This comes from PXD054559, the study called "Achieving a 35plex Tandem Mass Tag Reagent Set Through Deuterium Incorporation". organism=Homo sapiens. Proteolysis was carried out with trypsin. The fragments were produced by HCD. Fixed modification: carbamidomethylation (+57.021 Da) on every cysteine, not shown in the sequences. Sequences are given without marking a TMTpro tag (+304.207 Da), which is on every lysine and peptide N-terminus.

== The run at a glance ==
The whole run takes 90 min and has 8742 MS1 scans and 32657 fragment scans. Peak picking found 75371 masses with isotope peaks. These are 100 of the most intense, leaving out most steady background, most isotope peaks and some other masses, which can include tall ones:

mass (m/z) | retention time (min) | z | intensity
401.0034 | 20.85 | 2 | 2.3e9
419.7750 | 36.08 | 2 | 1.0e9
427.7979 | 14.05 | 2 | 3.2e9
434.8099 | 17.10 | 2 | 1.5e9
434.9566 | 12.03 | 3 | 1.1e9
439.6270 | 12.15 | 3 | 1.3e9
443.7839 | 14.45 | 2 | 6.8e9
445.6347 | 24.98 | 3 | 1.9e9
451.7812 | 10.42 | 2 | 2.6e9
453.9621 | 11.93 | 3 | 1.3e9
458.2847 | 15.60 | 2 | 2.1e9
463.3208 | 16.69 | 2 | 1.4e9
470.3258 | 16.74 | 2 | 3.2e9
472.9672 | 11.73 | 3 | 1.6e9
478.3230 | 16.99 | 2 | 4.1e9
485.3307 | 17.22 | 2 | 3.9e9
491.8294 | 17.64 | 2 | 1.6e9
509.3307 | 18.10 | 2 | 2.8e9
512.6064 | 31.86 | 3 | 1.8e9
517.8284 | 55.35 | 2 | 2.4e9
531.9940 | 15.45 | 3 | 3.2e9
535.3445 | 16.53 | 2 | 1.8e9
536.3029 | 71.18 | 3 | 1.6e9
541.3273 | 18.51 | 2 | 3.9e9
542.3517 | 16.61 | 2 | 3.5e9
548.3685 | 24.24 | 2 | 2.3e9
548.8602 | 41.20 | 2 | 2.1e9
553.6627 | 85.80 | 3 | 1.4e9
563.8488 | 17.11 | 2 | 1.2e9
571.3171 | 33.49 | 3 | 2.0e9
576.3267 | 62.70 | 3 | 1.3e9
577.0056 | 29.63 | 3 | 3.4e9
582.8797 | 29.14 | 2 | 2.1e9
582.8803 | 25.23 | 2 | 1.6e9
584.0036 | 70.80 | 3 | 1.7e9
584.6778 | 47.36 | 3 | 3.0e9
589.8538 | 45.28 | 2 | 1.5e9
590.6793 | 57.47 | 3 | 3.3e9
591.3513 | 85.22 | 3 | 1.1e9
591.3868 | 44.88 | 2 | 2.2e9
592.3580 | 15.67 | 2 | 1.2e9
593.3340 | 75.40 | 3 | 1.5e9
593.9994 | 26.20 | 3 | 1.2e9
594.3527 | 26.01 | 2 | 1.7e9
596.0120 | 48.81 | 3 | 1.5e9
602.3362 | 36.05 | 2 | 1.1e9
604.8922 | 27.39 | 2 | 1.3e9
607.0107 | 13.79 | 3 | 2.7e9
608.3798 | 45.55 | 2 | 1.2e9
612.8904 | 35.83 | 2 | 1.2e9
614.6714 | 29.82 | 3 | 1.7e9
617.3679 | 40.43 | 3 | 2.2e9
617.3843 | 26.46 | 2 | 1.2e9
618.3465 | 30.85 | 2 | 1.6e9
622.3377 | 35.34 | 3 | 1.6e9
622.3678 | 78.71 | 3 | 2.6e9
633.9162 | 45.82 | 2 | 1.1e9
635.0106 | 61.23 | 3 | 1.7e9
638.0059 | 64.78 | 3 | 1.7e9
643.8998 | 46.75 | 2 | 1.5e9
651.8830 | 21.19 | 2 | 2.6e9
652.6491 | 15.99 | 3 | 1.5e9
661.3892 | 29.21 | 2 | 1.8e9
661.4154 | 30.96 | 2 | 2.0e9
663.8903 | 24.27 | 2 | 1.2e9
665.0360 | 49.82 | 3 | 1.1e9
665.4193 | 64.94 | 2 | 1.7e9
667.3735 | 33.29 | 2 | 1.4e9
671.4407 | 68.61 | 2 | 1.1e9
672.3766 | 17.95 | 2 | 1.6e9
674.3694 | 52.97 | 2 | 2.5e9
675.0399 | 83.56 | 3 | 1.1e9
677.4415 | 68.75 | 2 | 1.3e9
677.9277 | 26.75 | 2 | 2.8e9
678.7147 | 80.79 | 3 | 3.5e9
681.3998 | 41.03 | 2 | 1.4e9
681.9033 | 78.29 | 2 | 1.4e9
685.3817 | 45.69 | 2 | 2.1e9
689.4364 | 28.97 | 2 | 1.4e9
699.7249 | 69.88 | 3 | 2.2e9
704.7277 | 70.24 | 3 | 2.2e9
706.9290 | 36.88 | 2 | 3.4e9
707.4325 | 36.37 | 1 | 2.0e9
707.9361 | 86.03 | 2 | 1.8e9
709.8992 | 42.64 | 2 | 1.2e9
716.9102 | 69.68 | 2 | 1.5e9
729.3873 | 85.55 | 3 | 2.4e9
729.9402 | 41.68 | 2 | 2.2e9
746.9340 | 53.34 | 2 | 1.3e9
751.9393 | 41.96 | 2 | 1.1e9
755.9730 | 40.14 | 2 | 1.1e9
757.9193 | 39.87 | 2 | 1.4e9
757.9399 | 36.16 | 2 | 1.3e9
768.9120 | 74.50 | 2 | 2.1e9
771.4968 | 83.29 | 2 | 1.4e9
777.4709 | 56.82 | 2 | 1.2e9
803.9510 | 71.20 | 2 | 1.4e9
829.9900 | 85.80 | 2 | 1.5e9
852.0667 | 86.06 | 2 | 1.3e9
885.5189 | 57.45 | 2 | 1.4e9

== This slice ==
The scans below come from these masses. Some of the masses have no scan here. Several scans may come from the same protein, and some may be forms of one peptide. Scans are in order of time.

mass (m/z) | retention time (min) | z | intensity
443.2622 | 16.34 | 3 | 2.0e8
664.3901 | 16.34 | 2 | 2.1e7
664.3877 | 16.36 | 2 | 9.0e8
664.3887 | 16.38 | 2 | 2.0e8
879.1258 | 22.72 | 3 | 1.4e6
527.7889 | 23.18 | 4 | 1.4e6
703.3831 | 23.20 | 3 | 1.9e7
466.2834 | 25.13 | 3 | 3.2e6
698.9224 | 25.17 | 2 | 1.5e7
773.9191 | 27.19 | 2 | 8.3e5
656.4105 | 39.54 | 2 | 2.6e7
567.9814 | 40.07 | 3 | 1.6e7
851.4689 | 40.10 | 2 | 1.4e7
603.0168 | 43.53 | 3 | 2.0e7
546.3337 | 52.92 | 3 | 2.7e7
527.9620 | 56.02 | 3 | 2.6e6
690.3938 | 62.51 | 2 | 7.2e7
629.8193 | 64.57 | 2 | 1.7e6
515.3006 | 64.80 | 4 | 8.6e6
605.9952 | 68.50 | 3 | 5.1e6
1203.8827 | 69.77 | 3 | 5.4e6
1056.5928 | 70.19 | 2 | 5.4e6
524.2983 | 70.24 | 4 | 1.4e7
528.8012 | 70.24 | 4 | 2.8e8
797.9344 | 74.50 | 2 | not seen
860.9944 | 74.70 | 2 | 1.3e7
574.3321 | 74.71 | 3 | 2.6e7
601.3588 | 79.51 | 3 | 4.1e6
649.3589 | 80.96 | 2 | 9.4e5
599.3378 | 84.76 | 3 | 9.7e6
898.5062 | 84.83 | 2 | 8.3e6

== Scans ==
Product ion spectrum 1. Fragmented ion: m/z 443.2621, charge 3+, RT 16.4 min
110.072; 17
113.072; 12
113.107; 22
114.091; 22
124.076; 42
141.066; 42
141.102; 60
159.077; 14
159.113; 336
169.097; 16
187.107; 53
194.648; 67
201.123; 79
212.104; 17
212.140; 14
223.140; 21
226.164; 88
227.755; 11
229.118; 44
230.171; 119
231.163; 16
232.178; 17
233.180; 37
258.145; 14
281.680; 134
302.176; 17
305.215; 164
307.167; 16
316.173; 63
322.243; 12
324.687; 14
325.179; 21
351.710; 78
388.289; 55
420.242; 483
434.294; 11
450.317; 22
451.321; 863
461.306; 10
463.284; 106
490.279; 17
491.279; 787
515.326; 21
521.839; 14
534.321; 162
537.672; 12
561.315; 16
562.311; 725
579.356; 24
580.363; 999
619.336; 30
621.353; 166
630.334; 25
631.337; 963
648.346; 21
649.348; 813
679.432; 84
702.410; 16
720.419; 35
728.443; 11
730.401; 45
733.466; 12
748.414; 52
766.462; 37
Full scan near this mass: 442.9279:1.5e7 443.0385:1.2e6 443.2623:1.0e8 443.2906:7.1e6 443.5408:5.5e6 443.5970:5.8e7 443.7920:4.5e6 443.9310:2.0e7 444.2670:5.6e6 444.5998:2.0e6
Labelled peaks:
y1	451.32
y1++	226.16
y2	580.36
y3	679.43
y4	766.46
b1	420.24
b2	491.28
b3	562.31
b4	649.35
b5	748.41
y1-NH3	434.29
y2-H2O++	281.68
b4-H2O	631.34
b5-H2O	730.40
a2	463.28
a3	534.32
a4	621.35
a5	720.42
int. AS-H2O	141.07
int. AS	159.08
int. SV-CO	159.11
int. SV-H2O	169.10
int. SV	187.11
int. VE-CO	201.12
int. VE	229.12
int. ASV	258.15
whole tag	305.22
Proposed sequence: DAASVEK - confident
Protein: Heterogeneous nuclear ribonucleoprotein A/B (HNRNPAB, Q99729)

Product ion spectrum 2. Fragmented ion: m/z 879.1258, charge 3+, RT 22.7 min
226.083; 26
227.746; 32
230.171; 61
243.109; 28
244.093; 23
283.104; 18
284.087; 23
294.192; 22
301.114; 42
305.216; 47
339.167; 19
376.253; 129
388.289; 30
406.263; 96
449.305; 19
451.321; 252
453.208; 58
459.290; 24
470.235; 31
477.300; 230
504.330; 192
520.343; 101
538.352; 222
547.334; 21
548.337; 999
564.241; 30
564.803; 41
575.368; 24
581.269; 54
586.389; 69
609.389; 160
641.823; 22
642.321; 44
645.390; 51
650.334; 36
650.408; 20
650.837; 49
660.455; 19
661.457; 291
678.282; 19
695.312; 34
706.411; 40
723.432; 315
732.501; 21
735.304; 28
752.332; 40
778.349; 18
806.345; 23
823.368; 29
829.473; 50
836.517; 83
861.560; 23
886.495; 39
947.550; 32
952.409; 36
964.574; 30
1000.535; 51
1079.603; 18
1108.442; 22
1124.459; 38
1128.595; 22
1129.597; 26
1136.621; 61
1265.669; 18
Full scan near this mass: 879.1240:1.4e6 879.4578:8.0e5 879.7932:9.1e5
Labelled peaks:
y1	451.32
y2	538.35
y3	609.39
y4	723.43
y5	836.52
y6	964.57
y7	1079.60
y8	1136.62
y9	1265.67
b1	406.26
b2	477.30
b3	548.34
b4	645.39
b6	829.47
b7	886.50
b8	1000.54
b9	1128.60
y4-NH3	706.41
y6-NH3	947.55
b2-H2O	459.29
a2	449.31
a3	520.34
int. NQ	243.11
int. DQ	244.09
int. GDQ	301.11
int. PPSG	339.17
int. PPSGN	453.21
int. PPSGNQ	581.27
whole tag	305.22
b9 iso1	1129.60
Proposed sequence: TAAPPSGNQNGAEGDQINASK - confident
Protein: Heterogeneous nuclear ribonucleoprotein A/B (HNRNPAB, Q99729)

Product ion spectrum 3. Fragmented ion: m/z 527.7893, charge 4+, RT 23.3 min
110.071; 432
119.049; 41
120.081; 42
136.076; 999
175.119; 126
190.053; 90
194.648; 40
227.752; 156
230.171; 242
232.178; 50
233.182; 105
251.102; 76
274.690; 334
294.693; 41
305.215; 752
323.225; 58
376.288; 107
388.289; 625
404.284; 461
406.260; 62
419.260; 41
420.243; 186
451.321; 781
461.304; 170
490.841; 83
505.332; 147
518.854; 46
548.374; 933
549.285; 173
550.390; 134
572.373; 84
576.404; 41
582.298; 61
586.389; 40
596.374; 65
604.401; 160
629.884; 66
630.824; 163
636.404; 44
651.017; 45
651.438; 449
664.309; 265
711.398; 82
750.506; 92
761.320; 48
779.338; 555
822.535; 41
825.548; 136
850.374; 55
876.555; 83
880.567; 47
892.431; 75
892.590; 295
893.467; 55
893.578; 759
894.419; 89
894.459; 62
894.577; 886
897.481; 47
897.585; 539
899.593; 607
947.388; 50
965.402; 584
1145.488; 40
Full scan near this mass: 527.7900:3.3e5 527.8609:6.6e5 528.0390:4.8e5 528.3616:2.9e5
Labelled peaks:
y1	451.32
y2	548.37
y2++	274.69
y3++	490.84
y4++	572.37
y5++	629.88
b1	420.24
b2	549.29
b3	664.31
b4	779.34
b5	850.37
b6	965.40
b4-H2O	761.32
b6-H2O	947.39
int. DYK	711.40
imm(Y)	136.08
whole tag	305.22
Proposed sequence: DEDDADYKPK - confident
Protein: DNA topoisomerase 1 (TOP1, P11387)

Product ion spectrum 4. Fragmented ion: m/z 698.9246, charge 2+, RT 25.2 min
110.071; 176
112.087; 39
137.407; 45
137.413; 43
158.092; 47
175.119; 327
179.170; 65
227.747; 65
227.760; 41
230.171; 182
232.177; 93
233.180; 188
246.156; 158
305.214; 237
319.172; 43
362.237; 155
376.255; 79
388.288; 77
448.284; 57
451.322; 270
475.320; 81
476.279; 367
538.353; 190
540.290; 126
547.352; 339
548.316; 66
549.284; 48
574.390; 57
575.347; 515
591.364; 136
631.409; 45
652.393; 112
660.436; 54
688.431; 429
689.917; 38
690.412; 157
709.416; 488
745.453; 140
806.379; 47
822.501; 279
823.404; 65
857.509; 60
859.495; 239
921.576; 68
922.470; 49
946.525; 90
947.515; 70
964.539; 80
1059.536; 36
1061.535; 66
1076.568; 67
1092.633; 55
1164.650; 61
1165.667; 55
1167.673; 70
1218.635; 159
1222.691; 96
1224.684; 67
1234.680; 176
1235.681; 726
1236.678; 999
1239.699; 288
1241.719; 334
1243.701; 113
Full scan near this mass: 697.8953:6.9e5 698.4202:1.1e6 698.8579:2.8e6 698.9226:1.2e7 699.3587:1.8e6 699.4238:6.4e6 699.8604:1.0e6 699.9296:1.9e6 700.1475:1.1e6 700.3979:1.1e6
Labelled peaks:
y1	451.32
y2	538.35
y3	652.39
y4	709.42
y5	822.50
y6	921.58
b1	362.24
b2	476.28
b3	575.35
b4	688.43
b5	745.45
b6	859.50
b7	946.53
a2	448.28
a3	547.35
a4	660.44
precursor-H2O++	689.92
precursor-NH3++	690.41
whole tag	305.21
Proposed sequence: GNVLGNSK - confident
Protein: Golgi membrane protein 1 (GOLM1, Q8NBJ4)

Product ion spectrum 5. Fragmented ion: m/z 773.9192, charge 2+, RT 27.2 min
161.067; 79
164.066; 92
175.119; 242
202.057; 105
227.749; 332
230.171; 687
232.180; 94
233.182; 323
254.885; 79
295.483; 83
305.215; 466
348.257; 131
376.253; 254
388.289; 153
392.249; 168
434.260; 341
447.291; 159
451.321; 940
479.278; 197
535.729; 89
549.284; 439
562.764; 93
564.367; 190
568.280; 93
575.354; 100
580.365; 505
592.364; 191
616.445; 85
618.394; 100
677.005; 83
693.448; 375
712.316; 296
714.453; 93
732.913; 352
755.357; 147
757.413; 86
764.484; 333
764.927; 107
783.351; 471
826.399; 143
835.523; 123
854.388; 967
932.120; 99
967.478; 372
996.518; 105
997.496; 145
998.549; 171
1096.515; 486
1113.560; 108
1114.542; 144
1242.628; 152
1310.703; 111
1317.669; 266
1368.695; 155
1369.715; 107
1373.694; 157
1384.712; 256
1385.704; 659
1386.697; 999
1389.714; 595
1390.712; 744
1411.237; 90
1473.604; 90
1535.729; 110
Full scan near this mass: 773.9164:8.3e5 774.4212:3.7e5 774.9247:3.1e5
Labelled peaks:
y1	451.32
y2	580.37
y3	693.45
y4	764.48
y5	835.52
y6	998.55
b1	434.26
b2	549.28
b3	712.32
b4	783.35
b5	854.39
b6	967.48
b7	1096.52
a4	755.36
a5	826.40
whole tag	305.22
Proposed sequence: EDM[+31.9898]AALEK - probable
Protein: Tubulin alpha-1A chain (TUBA1A, Q71U36) (or a close relative)

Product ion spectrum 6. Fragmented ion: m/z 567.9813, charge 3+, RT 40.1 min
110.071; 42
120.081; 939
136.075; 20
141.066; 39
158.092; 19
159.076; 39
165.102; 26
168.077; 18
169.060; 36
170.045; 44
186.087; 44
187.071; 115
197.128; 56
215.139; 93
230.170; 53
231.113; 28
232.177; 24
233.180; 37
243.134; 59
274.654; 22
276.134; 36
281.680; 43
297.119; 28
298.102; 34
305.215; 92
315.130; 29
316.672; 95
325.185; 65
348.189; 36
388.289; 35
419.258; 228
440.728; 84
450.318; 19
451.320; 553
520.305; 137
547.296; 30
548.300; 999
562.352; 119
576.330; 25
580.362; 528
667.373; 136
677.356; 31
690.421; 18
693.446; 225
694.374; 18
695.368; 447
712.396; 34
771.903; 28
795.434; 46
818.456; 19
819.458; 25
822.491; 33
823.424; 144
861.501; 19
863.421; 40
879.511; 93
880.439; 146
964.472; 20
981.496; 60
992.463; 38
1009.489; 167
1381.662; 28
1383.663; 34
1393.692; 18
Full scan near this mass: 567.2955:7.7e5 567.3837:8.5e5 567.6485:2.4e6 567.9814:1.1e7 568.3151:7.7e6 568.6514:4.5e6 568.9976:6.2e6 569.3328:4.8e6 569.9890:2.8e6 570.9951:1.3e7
Labelled peaks:
y1	451.32
y2	580.36
y3	693.45
y4	822.49
y5	879.51
b1	419.26
b2	548.30
b3	695.37
b4	823.42
b6	1009.49
y2-H2O	562.35
y2-H2O++	281.68
y5-H2O	861.50
b3-H2O	677.36
b5-NH3	863.42
b6-NH3	992.46
a2	520.31
a3	667.37
a4	795.43
a6	981.50
int. QG-CO	158.09
int. GE-CO	159.08
int. GE-H2O	169.06
int. QG	186.09
int. GE	187.07
int. EL-CO	215.14
int. EL	243.13
int. FQ	276.13
int. QGE-H2O	297.12
int. QGE	315.13
imm(F)	120.08
whole tag	305.22
Proposed sequence: NEFQGELEK - confident
Protein: Golgi membrane protein 1 (GOLM1, Q8NBJ4)

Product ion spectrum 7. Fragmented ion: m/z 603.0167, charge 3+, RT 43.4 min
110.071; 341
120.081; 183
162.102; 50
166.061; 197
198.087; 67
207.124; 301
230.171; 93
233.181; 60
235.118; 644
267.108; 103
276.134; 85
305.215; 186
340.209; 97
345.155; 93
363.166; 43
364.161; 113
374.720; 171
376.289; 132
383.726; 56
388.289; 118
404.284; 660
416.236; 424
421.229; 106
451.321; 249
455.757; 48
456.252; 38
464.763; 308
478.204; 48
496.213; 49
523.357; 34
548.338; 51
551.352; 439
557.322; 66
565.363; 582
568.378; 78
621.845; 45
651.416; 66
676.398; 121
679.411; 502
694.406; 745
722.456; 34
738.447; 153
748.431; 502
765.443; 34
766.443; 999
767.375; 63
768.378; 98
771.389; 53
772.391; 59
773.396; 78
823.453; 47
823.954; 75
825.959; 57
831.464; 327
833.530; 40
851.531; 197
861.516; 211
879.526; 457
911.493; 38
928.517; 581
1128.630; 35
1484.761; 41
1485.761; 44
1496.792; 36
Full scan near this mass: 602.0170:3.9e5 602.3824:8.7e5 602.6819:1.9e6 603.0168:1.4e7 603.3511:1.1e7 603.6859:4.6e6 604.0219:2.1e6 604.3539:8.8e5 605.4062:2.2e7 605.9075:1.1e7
Labelled peaks:
y1	451.32
y2	565.36
y3	694.41
y4	831.46
y4++	416.24
y5	928.52
y5++	464.76
y7	1128.63
b1	404.28
b2	551.35
b3	679.41
b4	766.44
b5	879.53
b7++	557.32
b8++	621.85
y2-NH3	548.34
y3-H2O	676.40
y5-NH3	911.49
y5-H2O++	455.76
y5-NH3++	456.25
b4-H2O	748.43
b5-H2O	861.52
a1	376.29
a2	523.36
a3	651.42
a4	738.45
a5	851.53
int. PH-CO	207.12
int. PH	235.12
int. HE	267.11
int. FQ	276.13
int. FQS-H2O	345.16
int. FQS	363.17
int. PHE	364.16
int. PHEN	478.20
imm(H)	110.07
imm(F)	120.08
whole tag	305.22
Proposed sequence: VFQSLPHENK - confident
Protein: Cystatin-B (CSTB, P04080)

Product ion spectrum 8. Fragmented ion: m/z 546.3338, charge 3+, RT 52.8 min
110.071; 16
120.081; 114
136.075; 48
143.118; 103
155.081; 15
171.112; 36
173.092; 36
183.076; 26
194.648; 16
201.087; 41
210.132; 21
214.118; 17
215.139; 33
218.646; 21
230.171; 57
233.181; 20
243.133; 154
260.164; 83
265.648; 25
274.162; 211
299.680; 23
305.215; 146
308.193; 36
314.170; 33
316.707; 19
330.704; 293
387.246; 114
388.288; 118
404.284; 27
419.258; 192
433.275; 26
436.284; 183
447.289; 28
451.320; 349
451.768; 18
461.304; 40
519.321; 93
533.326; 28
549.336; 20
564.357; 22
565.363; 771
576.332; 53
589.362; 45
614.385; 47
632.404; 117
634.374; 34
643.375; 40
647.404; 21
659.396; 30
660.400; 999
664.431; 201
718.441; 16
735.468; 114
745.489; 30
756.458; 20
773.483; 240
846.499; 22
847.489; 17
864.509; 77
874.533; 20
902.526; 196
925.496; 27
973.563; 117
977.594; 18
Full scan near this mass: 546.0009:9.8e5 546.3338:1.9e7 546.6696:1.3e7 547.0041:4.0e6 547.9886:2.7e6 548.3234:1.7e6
Labelled peaks:
y1	451.32
y2	565.36
y3	664.43
y4	735.47
y5	864.51
y6	977.59
b1	419.26
b3	660.40
b4	773.48
b5	902.53
b6	973.56
y3-NH3	647.40
y4-NH3	718.44
y5-H2O	846.50
y5-NH3	847.49
b3-NH3	643.38
b4-NH3	756.46
a2	519.32
a3	632.40
a4	745.49
a5	874.53
int. AV-CO	143.12
int. AV	171.11
int. EA-CO	173.09
int. EA-H2O	183.08
int. EA	201.09
int. VN	214.12
int. LE-CO	215.14
int. LE	243.13
int. LEA	314.17
whole tag	305.22
Proposed sequence: NQLLEAVNK - confident
Protein: Small kinetochore-associated protein (KNSTRN, Q9Y448)

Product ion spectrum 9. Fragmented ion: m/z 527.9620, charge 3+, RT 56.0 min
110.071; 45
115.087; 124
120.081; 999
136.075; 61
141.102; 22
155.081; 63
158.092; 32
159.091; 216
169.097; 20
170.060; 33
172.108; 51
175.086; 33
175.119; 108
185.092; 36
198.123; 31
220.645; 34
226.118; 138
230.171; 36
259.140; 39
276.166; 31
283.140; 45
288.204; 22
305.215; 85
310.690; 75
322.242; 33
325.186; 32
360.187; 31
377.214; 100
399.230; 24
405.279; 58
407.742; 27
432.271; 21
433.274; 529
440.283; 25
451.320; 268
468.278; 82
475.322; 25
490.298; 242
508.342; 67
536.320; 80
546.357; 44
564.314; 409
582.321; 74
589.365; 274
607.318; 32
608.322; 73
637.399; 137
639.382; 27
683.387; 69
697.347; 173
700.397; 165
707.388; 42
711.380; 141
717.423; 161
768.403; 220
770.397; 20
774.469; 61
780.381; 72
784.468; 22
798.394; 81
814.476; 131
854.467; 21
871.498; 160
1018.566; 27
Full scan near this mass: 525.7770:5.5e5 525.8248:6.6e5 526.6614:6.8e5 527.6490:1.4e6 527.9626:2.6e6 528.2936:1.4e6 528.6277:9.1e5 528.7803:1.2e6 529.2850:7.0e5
Labelled peaks:
y1	175.12
y2	276.17
y3	377.21
y4	490.30
y5	589.37
y6	717.42
y7	814.48
y7++	407.74
y8	871.50
y9	1018.57
b1	433.27
b2	564.31
b3	711.38
b4	768.40
y1-NH3	158.09
y2-NH3	259.14
y3-NH3	360.19
y6-NH3	700.40
y7-NH3++	399.23
y8-NH3	854.47
a1	405.28
a2	536.32
a3	683.39
int. GP	155.08
int. PQ-CO	198.12
int. PQ	226.12
int. GPQ	283.14
int. PQV	325.19
imm(F)	120.08
whole tag	305.22
Proposed sequence: QMFGPQVLTTR - confident
Protein: G protein pathway suppressor 2 (GPS2, Q13227)

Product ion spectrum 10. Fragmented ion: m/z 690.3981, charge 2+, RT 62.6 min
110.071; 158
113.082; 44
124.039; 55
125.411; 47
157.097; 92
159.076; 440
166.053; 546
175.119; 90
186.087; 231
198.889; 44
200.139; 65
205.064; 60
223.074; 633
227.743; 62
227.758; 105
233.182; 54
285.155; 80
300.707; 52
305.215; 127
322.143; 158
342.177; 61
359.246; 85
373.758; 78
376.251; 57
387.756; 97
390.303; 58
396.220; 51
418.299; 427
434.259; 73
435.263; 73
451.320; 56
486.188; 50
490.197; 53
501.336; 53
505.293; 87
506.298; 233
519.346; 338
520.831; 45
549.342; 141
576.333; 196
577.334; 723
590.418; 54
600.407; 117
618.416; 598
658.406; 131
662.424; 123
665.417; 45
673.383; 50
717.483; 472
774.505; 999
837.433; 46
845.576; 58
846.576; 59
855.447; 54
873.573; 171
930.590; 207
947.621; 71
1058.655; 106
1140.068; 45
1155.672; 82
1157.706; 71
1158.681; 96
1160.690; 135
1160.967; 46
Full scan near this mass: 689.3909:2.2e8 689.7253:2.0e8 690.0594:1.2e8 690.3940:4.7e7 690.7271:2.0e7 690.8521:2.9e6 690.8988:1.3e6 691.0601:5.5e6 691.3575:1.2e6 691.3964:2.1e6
Labelled peaks:
y1	166.05
y2	223.07
y3	322.14
b1	418.30
b2	519.35
b3	618.42
b4	717.48
b5	774.51
b6	873.57
b7	930.59
b8	1058.66
y2-CH4SO	159.08
y2-H2O	205.06
y5-NH3	490.20
b2-H2O	501.34
b3-H2O	600.41
a1	390.30
a3	590.42
a6	845.58
int. VG	157.10
int. GQ	186.09
int. VGQ	285.16
int. GVGQ	342.18
whole tag	305.22
a6 iso1	846.58
Proposed sequence: ITVVGVGQVGM[+15.9949] - confident
Protein: L-lactate dehydrogenase B chain (LDHB, P07195)

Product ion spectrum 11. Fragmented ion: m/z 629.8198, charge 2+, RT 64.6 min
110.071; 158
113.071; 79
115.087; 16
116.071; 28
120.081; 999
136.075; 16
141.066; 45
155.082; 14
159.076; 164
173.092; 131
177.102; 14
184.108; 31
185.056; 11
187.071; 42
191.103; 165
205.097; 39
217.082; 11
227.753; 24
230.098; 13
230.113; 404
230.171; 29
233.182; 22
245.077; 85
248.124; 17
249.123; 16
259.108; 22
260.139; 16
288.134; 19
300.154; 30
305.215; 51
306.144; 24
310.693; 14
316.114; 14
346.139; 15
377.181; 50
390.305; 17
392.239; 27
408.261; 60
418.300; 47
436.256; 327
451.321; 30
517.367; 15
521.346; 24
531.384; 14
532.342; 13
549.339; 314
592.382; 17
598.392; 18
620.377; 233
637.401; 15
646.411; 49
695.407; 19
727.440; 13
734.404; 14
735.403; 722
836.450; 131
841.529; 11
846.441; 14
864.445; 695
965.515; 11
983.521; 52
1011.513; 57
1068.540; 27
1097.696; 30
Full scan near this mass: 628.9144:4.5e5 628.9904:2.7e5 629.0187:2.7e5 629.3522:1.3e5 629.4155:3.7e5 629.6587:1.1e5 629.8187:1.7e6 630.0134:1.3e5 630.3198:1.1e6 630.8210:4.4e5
Labelled peaks:
y2	191.10
y3	248.12
b1	436.26
b2	549.34
b3	620.38
b4	735.40
b5	864.45
b6	1011.51
b7	1068.54
y2-H2O	173.09
y3-H2O	230.11
y4-H2O	377.18
b5-H2O	846.44
a1	408.26
a2	521.35
a3	592.38
a5	836.45
a6	983.52
int. GT-H2O	141.07
int. GT	159.08
int. FG-CO	177.10
int. AD	187.07
int. FG	205.10
int. DE-CO	217.08
int. DE	245.08
int. FGT-H2O	288.13
int. LAD	300.15
int. FGT	306.14
int. ADE	316.11
imm(F)	120.08
whole tag	305.22
Proposed sequence: MLADEFGTA - confident
Protein: Eukaryotic peptide chain release factor subunit 1 (ETF1, P62495)

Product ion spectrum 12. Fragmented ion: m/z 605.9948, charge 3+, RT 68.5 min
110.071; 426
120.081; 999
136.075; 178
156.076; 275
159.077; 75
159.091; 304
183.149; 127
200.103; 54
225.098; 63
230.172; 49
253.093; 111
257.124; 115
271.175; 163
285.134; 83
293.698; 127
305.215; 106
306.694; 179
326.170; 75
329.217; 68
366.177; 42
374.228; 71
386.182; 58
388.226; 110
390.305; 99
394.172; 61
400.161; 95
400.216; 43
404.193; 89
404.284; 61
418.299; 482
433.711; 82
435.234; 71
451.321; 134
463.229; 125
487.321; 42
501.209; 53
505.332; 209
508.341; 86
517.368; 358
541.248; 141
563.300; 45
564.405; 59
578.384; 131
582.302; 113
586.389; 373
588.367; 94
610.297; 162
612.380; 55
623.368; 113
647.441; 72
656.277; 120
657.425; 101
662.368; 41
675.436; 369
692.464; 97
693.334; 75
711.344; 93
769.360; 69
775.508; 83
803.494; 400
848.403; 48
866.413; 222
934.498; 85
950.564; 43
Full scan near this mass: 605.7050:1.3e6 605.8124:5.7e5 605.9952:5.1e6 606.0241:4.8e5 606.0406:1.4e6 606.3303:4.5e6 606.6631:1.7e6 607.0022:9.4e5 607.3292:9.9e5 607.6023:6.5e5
Labelled peaks:
y1	156.08
y2	257.12
y3	404.19
y4	541.25
y5	656.28
y6	769.36
y7	866.41
y7++	433.71
b1	418.30
b2	517.37
b4	675.44
b5	803.49
b6	950.56
y3-H2O	386.18
y7-H2O	848.40
b3-H2O	586.39
b4-H2O	657.43
a1	390.31
a4	647.44
int. SA	159.08
int. AQ	200.10
int. DH-CO	225.10
int. DH	253.09
int. HF	285.13
int. PID	326.17
int. IDH	366.18
int. DHF	400.16
int. PIDH	463.23
int. DHFT	501.21
int. PIDHF	610.30
int. PIDHFT	711.34
imm(H)	110.07
imm(F)	120.08
whole tag	305.22
Proposed sequence: LVSAQFPIDHFTH - confident
Protein: Helicase MOV-10 (MOV10, Q9HCE1)

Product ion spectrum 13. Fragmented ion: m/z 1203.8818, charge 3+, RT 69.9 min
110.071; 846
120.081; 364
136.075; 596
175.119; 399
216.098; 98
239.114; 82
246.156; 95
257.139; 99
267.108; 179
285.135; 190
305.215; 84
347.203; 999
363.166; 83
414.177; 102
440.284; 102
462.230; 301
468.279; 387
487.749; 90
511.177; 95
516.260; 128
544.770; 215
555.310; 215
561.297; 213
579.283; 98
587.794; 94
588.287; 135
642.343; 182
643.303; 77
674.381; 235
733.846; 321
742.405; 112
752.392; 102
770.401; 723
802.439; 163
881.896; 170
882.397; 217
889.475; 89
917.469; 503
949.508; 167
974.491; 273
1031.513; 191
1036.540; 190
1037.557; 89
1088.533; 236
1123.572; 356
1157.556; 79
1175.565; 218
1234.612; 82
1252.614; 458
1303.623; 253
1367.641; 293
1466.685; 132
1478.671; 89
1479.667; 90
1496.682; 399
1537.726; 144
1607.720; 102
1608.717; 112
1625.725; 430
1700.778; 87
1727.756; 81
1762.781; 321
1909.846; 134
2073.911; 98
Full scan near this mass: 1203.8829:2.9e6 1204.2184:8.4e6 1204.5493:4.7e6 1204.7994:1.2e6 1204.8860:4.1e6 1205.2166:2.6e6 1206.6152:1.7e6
Labelled peaks:
y1	175.12
y2	246.16
y3	347.20
y4	462.23
y5	561.30
y6	674.38
y7	802.44
y8	949.51
y9	1036.54
y10	1123.57
y11	1252.61
y12	1367.64
y13	1496.68
y14	1625.73
y15	1762.78
y15++	881.90
y16	1909.85
b1	468.28
b2	555.31
b3	642.34
b4	770.40
b5	917.47
b6	974.49
b7	1031.51
b8	1088.53
b9	1175.57
b10	1303.62
b11	1466.69
b12	1537.73
b13	1700.78
y11-H2O	1234.61
y13-H2O	1478.67
y13-NH3	1479.67
y14-H2O	1607.72
b4-H2O	752.39
b9-H2O	1157.56
a1	440.28
a4	742.41
a5	889.48
int. SQ	216.10
int. HE-CO	239.11
int. FH-CO	257.14
int. HE	267.11
int. FH	285.14
int. SQF	363.17
int. FHE	414.18
int. HEED	511.18
imm(H)	110.07
imm(F)	120.08
imm(Y)	136.08
whole tag	305.22
y15++ iso1	882.40
y14-H2O iso1	1608.72
Proposed sequence: YSSQFGGGSQYAYFHEEDESSFQLVDTAR - confident
Protein: Eukaryotic translation initiation factor 3 subunit D (EIF3D, O15371)

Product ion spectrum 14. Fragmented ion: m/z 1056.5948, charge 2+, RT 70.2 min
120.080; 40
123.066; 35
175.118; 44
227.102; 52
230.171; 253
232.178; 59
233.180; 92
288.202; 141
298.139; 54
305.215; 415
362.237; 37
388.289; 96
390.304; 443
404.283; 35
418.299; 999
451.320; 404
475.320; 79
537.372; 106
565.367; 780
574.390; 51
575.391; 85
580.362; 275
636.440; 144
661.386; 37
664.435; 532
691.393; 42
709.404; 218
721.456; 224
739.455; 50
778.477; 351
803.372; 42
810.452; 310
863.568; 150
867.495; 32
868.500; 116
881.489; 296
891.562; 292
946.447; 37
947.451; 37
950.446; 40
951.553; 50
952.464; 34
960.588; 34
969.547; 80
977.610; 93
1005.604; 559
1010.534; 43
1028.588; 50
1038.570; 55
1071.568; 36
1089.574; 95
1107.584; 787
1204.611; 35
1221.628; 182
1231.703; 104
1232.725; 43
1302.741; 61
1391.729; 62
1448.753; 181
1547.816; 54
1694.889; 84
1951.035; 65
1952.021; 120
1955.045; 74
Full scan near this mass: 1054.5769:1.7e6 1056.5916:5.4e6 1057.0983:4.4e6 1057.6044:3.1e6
Labelled peaks:
y1	451.32
y2	580.36
y3	709.40
y4	810.45
y5	881.49
y6	1010.53
y7	1107.58
y8	1221.63
y10	1391.73
y11	1448.75
y12	1547.82
y13	1694.89
b1	418.30
b2	565.37
b3	664.44
b4	721.46
b5	778.48
b6	891.56
b7	1005.60
b9	1231.70
b10	1302.74
y3-H2O	691.39
y7-H2O	1089.57
y8-NH3	1204.61
a1	390.30
a2	537.37
a3	636.44
a6	863.57
a7	977.61
int. PE	227.10
int. PEA	298.14
imm(F)	120.08
whole tag	305.22
Proposed sequence: IFVGGLNPEATEEK - confident
Protein: a variant or close relative of Heterogeneous nuclear ribonucleoprotein A/B (HNRNPAB, Q99729)

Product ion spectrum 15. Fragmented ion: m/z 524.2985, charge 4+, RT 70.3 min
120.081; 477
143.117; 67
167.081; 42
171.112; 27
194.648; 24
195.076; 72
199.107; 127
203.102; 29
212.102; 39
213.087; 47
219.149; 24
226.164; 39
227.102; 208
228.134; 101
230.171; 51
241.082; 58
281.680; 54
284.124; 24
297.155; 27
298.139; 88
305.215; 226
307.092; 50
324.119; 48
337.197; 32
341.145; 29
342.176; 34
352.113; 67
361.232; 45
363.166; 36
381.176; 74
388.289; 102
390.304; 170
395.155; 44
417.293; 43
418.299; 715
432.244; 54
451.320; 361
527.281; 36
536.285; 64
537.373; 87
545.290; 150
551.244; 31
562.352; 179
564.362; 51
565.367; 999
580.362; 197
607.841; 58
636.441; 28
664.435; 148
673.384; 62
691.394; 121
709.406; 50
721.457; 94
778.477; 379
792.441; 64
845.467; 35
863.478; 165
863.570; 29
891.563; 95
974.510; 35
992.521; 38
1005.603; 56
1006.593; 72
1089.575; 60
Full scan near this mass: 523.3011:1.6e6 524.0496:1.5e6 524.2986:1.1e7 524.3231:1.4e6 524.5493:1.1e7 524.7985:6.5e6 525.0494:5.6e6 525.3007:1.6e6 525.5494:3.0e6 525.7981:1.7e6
Labelled peaks: no assignments
Proposed sequence: no reliable match

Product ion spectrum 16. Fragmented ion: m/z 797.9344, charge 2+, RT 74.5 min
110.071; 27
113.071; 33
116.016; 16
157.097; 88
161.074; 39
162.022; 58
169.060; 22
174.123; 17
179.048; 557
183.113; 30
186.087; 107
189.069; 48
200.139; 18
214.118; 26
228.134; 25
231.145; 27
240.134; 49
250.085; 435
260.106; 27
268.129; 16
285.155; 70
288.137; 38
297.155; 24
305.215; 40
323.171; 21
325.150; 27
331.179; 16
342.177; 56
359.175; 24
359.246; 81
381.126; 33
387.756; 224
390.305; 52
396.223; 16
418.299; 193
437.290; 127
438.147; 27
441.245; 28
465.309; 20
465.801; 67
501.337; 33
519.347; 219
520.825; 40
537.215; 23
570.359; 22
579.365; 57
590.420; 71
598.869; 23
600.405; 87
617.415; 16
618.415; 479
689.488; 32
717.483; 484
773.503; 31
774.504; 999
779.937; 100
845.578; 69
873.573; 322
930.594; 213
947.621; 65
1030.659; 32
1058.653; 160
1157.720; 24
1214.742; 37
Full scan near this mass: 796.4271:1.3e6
Relative to scan 10, this peptide measures about 215.07 Da heavier. The peaks in common include that scan's b1, b2, b3, b4, b5, b6, b7 and b8. Moved by the same mass: that scan's y1 to 381.13 (y3 here), y2 to 438.15 (y4 here), y3 to 537.22 (y5 here).
Labelled peaks:
y1	179.05
y2	250.09
y3	381.13
y4	438.15
y5	537.22
b1	418.30
b2	519.35
b3	618.42
b4	717.48
b5	774.50
b6	873.57
b7	930.59
b8	1058.65
b9	1157.72
b10	1214.74
b2-H2O	501.34
b3-H2O	600.41
a1	390.31
a3	590.42
a4	689.49
a6	845.58
a8	1030.66
int. VG	157.10
int. GM-CO	161.07
int. GQ	186.09
int. GM	189.07
int. QV-CO	200.14
int. GVG	214.12
int. QV	228.13
int. GMA	260.11
int. VGQ	285.16
int. VGM	288.14
int. GVGQ	342.18
int. VGMA	359.18
whole tag	305.22
Proposed sequence: ITVVGVGQVGMAC - confident
Protein: L-lactate dehydrogenase B chain (LDHB, P07195)

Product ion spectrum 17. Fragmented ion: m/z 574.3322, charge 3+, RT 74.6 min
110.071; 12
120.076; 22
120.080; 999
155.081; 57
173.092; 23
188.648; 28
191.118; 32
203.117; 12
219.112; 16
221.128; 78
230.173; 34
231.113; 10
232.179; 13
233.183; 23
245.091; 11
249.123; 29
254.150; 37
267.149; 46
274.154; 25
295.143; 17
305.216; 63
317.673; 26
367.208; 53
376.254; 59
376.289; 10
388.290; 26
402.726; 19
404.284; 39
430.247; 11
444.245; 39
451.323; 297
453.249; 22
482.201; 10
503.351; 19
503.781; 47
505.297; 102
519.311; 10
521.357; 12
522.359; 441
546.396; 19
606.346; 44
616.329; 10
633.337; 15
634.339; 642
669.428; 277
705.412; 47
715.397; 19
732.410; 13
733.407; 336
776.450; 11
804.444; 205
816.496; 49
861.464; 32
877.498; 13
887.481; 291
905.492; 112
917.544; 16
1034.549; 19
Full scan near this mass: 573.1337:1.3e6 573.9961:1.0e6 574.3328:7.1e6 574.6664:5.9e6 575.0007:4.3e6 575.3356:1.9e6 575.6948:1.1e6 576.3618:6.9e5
Labelled peaks:
y1	451.32
y2	522.36
y3	669.43
y4	816.50
y5	917.54
b1	376.25
b2	505.30
b3	634.34
b4	733.41
b5	804.44
b6	905.49
b3-H2O	616.33
b4-H2O	715.40
b6-H2O	887.48
b7-H2O	1034.55
a3	606.35
a4	705.41
a5	776.45
a6	877.50
int. AT-H2O	155.08
int. AT	173.09
int. FA-CO	191.12
int. FA	219.11
int. TF-CO	221.13
int. TF-H2O	231.11
int. TF	249.12
int. FF-CO	267.15
int. FF	295.14
imm(F)	120.08
whole tag	305.22
Proposed sequence: AEEVATFFAK - confident
Protein: DNA topoisomerase 1 (TOP1, P11387)

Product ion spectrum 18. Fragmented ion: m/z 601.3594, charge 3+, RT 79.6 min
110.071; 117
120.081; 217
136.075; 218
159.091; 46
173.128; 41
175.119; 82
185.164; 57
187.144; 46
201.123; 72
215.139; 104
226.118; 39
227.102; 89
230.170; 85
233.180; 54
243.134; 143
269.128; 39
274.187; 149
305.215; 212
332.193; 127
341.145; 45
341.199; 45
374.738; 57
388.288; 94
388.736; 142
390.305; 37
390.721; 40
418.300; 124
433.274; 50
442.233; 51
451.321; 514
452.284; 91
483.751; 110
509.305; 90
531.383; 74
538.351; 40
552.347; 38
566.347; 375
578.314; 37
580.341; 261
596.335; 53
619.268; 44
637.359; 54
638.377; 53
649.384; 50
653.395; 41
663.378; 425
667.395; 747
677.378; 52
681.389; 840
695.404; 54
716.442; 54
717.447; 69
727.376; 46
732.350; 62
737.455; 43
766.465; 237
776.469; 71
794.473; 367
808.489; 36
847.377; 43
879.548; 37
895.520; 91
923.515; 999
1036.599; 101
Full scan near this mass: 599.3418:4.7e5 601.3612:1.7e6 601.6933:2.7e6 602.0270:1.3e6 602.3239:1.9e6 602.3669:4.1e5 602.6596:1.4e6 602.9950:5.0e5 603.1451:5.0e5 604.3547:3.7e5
Labelled peaks:
y1	451.32
y2	566.35
y3	667.40
y4	766.47
y5	879.55
b1	452.28
b2	509.31
b3	580.34
b4	681.39
b5	794.47
b6	923.52
b7	1036.60
y3-H2O	649.38
y9-H2O++	638.38
b4-H2O	663.38
b5-H2O	776.47
a3	552.35
a4	653.40
a6	895.52
int. VT-CO	173.13
int. TL-CO	187.14
int. VT	201.12
int. TL	215.14
int. LE	243.13
imm(F)	120.08
whole tag	305.22
Proposed sequence: FGATLEIVTDK - confident
Protein: Eukaryotic peptide chain release factor subunit 1 (ETF1, P62495)

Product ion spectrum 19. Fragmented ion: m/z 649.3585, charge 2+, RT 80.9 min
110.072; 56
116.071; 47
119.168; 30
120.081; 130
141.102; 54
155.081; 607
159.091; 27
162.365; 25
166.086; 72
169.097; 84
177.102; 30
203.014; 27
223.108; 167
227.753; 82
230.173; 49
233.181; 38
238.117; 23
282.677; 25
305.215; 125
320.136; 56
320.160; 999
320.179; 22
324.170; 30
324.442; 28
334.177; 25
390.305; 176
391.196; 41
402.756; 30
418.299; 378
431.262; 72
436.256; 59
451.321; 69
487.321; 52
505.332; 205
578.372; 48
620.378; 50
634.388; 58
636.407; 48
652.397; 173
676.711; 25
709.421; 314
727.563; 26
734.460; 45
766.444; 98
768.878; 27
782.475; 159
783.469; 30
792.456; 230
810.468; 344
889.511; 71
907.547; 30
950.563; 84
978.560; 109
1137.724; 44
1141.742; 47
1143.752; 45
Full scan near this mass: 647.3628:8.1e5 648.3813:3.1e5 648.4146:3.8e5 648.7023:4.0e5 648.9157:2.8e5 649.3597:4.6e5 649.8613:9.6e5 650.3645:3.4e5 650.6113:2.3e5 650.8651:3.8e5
Labelled peaks:
y1	166.09
y2	223.11
y3	320.16
y4	391.20
b1	418.30
b2	505.33
b3	652.40
b4	709.42
b5	810.47
b7	978.56
b2-H2O	487.32
b3-H2O	634.39
b5-H2O	792.46
b6-H2O	889.51
a1	390.31
a5	782.48
a7	950.56
int. PA-CO	141.10
int. PG	155.08
int. PA	169.10
imm(F)	120.08
whole tag	305.22
Proposed sequence: ISFGTPAPGF - confident
Protein: Helicase MOV-10 (MOV10, Q9HCE1)

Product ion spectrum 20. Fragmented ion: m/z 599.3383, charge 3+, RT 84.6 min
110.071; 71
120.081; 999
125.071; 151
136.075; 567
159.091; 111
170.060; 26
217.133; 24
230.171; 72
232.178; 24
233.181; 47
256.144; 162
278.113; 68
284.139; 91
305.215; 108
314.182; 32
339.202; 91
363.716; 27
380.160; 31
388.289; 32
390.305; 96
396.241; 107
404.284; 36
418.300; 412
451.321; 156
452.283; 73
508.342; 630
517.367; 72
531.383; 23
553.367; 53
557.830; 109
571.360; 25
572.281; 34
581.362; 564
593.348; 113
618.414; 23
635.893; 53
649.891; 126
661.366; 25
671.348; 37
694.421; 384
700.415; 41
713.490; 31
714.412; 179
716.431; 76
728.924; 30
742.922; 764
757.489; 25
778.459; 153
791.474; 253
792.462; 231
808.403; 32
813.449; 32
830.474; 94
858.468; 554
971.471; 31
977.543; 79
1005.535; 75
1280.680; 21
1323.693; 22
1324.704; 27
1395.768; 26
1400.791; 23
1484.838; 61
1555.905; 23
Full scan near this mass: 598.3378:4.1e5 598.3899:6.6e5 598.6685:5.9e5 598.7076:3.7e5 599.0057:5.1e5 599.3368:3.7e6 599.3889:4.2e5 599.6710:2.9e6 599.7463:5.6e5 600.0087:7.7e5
Labelled peaks:
y1	451.32
y2	508.34
y3	694.42
y4	791.47
y4++	396.24
b1	418.30
b2	581.36
b4	858.47
b5	1005.54
y3-NH3++	339.20
a1	390.31
a2	553.37
a3	716.43
a4	830.47
a5	977.54
int. PW-CO	256.14
int. YN	278.11
int. PW	284.14
imm(F)	120.08
imm(Y)	136.08
imm(W)	159.09
whole tag	305.22
Proposed sequence: LYYNFPWGK - confident
Protein: DNA polymerase subunit gamma-2 (POLG2, Q9UHN1)

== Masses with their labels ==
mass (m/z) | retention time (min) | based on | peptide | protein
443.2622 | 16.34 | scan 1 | DAASVEK | HNRNPAB
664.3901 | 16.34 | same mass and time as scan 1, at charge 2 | DAASVEK | HNRNPAB
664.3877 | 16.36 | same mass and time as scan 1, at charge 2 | DAASVEK | HNRNPAB
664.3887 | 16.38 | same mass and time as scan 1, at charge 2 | DAASVEK | HNRNPAB
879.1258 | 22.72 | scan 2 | TAAPPSGNQNGAEGDQINASK | HNRNPAB
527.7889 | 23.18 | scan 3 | DEDDADYKPK | TOP1
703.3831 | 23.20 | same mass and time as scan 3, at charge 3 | DEDDADYKPK | TOP1
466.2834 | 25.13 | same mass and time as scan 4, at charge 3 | GNVLGNSK | GOLM1
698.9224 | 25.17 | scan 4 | GNVLGNSK | GOLM1
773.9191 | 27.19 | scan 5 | EDM[+31.9898]AALEK | TUBA1A (or a close relative)
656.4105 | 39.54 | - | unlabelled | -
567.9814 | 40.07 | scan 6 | NEFQGELEK | GOLM1
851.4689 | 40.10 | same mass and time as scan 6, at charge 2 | NEFQGELEK | GOLM1
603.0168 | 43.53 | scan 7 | VFQSLPHENK | CSTB
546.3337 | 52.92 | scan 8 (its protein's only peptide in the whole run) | NQLLEAVNK | KNSTRN (rests on one peptide)
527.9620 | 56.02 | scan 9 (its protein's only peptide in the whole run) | QMFGPQVLTTR | GPS2 (rests on one peptide)
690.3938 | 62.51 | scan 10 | ITVVGVGQVGM[+15.9949] | LDHB
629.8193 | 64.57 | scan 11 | MLADEFGTA | ETF1
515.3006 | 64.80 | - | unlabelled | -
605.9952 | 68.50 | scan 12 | LVSAQFPIDHFTH | MOV10
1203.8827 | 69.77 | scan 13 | YSSQFGGGSQYAYFHEEDESSFQLVDTAR | EIF3D
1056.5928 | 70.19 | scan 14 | IFVGGLNPEATEEK | a variant or close relative of HNRNPAB
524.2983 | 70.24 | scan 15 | unlabelled | -
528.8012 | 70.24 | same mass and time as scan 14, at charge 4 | IFVGGLNPEATEEK | a variant or close relative of HNRNPAB
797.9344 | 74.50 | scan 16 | ITVVGVGQVGMAC | LDHB
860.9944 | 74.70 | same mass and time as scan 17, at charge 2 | AEEVATFFAK | TOP1
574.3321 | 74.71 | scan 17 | AEEVATFFAK | TOP1
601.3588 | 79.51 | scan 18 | FGATLEIVTDK | ETF1
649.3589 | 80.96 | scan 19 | ISFGTPAPGF | MOV10
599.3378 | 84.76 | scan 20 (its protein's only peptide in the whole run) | LYYNFPWGK | POLG2 (rests on one peptide)
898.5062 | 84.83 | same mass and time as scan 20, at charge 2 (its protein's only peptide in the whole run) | LYYNFPWGK | POLG2 (rests on one peptide)

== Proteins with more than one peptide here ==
- Scans 1, 2 and 14: 3 peptides of Heterogeneous nuclear ribonucleoprotein A/B (HNRNPAB, Q99729) or of its close relatives.
- Scans 3 and 17: 2 peptides of DNA topoisomerase 1 (TOP1, P11387). These scans cover residues 141-150 and 253-262 of its 765 residues.
- Scans 4 and 6: 2 peptides of Golgi membrane protein 1 (GOLM1, Q8NBJ4). These scans cover residues 68-76 and 225-232 of its 401 residues.
- Scans 10 and 16: 2 peptides of L-lactate dehydrogenase B chain (LDHB, P07195). These scans cover residues 24-36 of its 334 residues.
- Scans 11 and 18: 2 peptides of Eukaryotic peptide chain release factor subunit 1 (ETF1, P62495). These scans cover residues 51-59 and 385-395 of its 437 residues.
- Scans 12 and 19: 2 peptides of Helicase MOV-10 (MOV10, Q9HCE1). These scans cover residues 45-54 and 629-641 of its 1003 residues.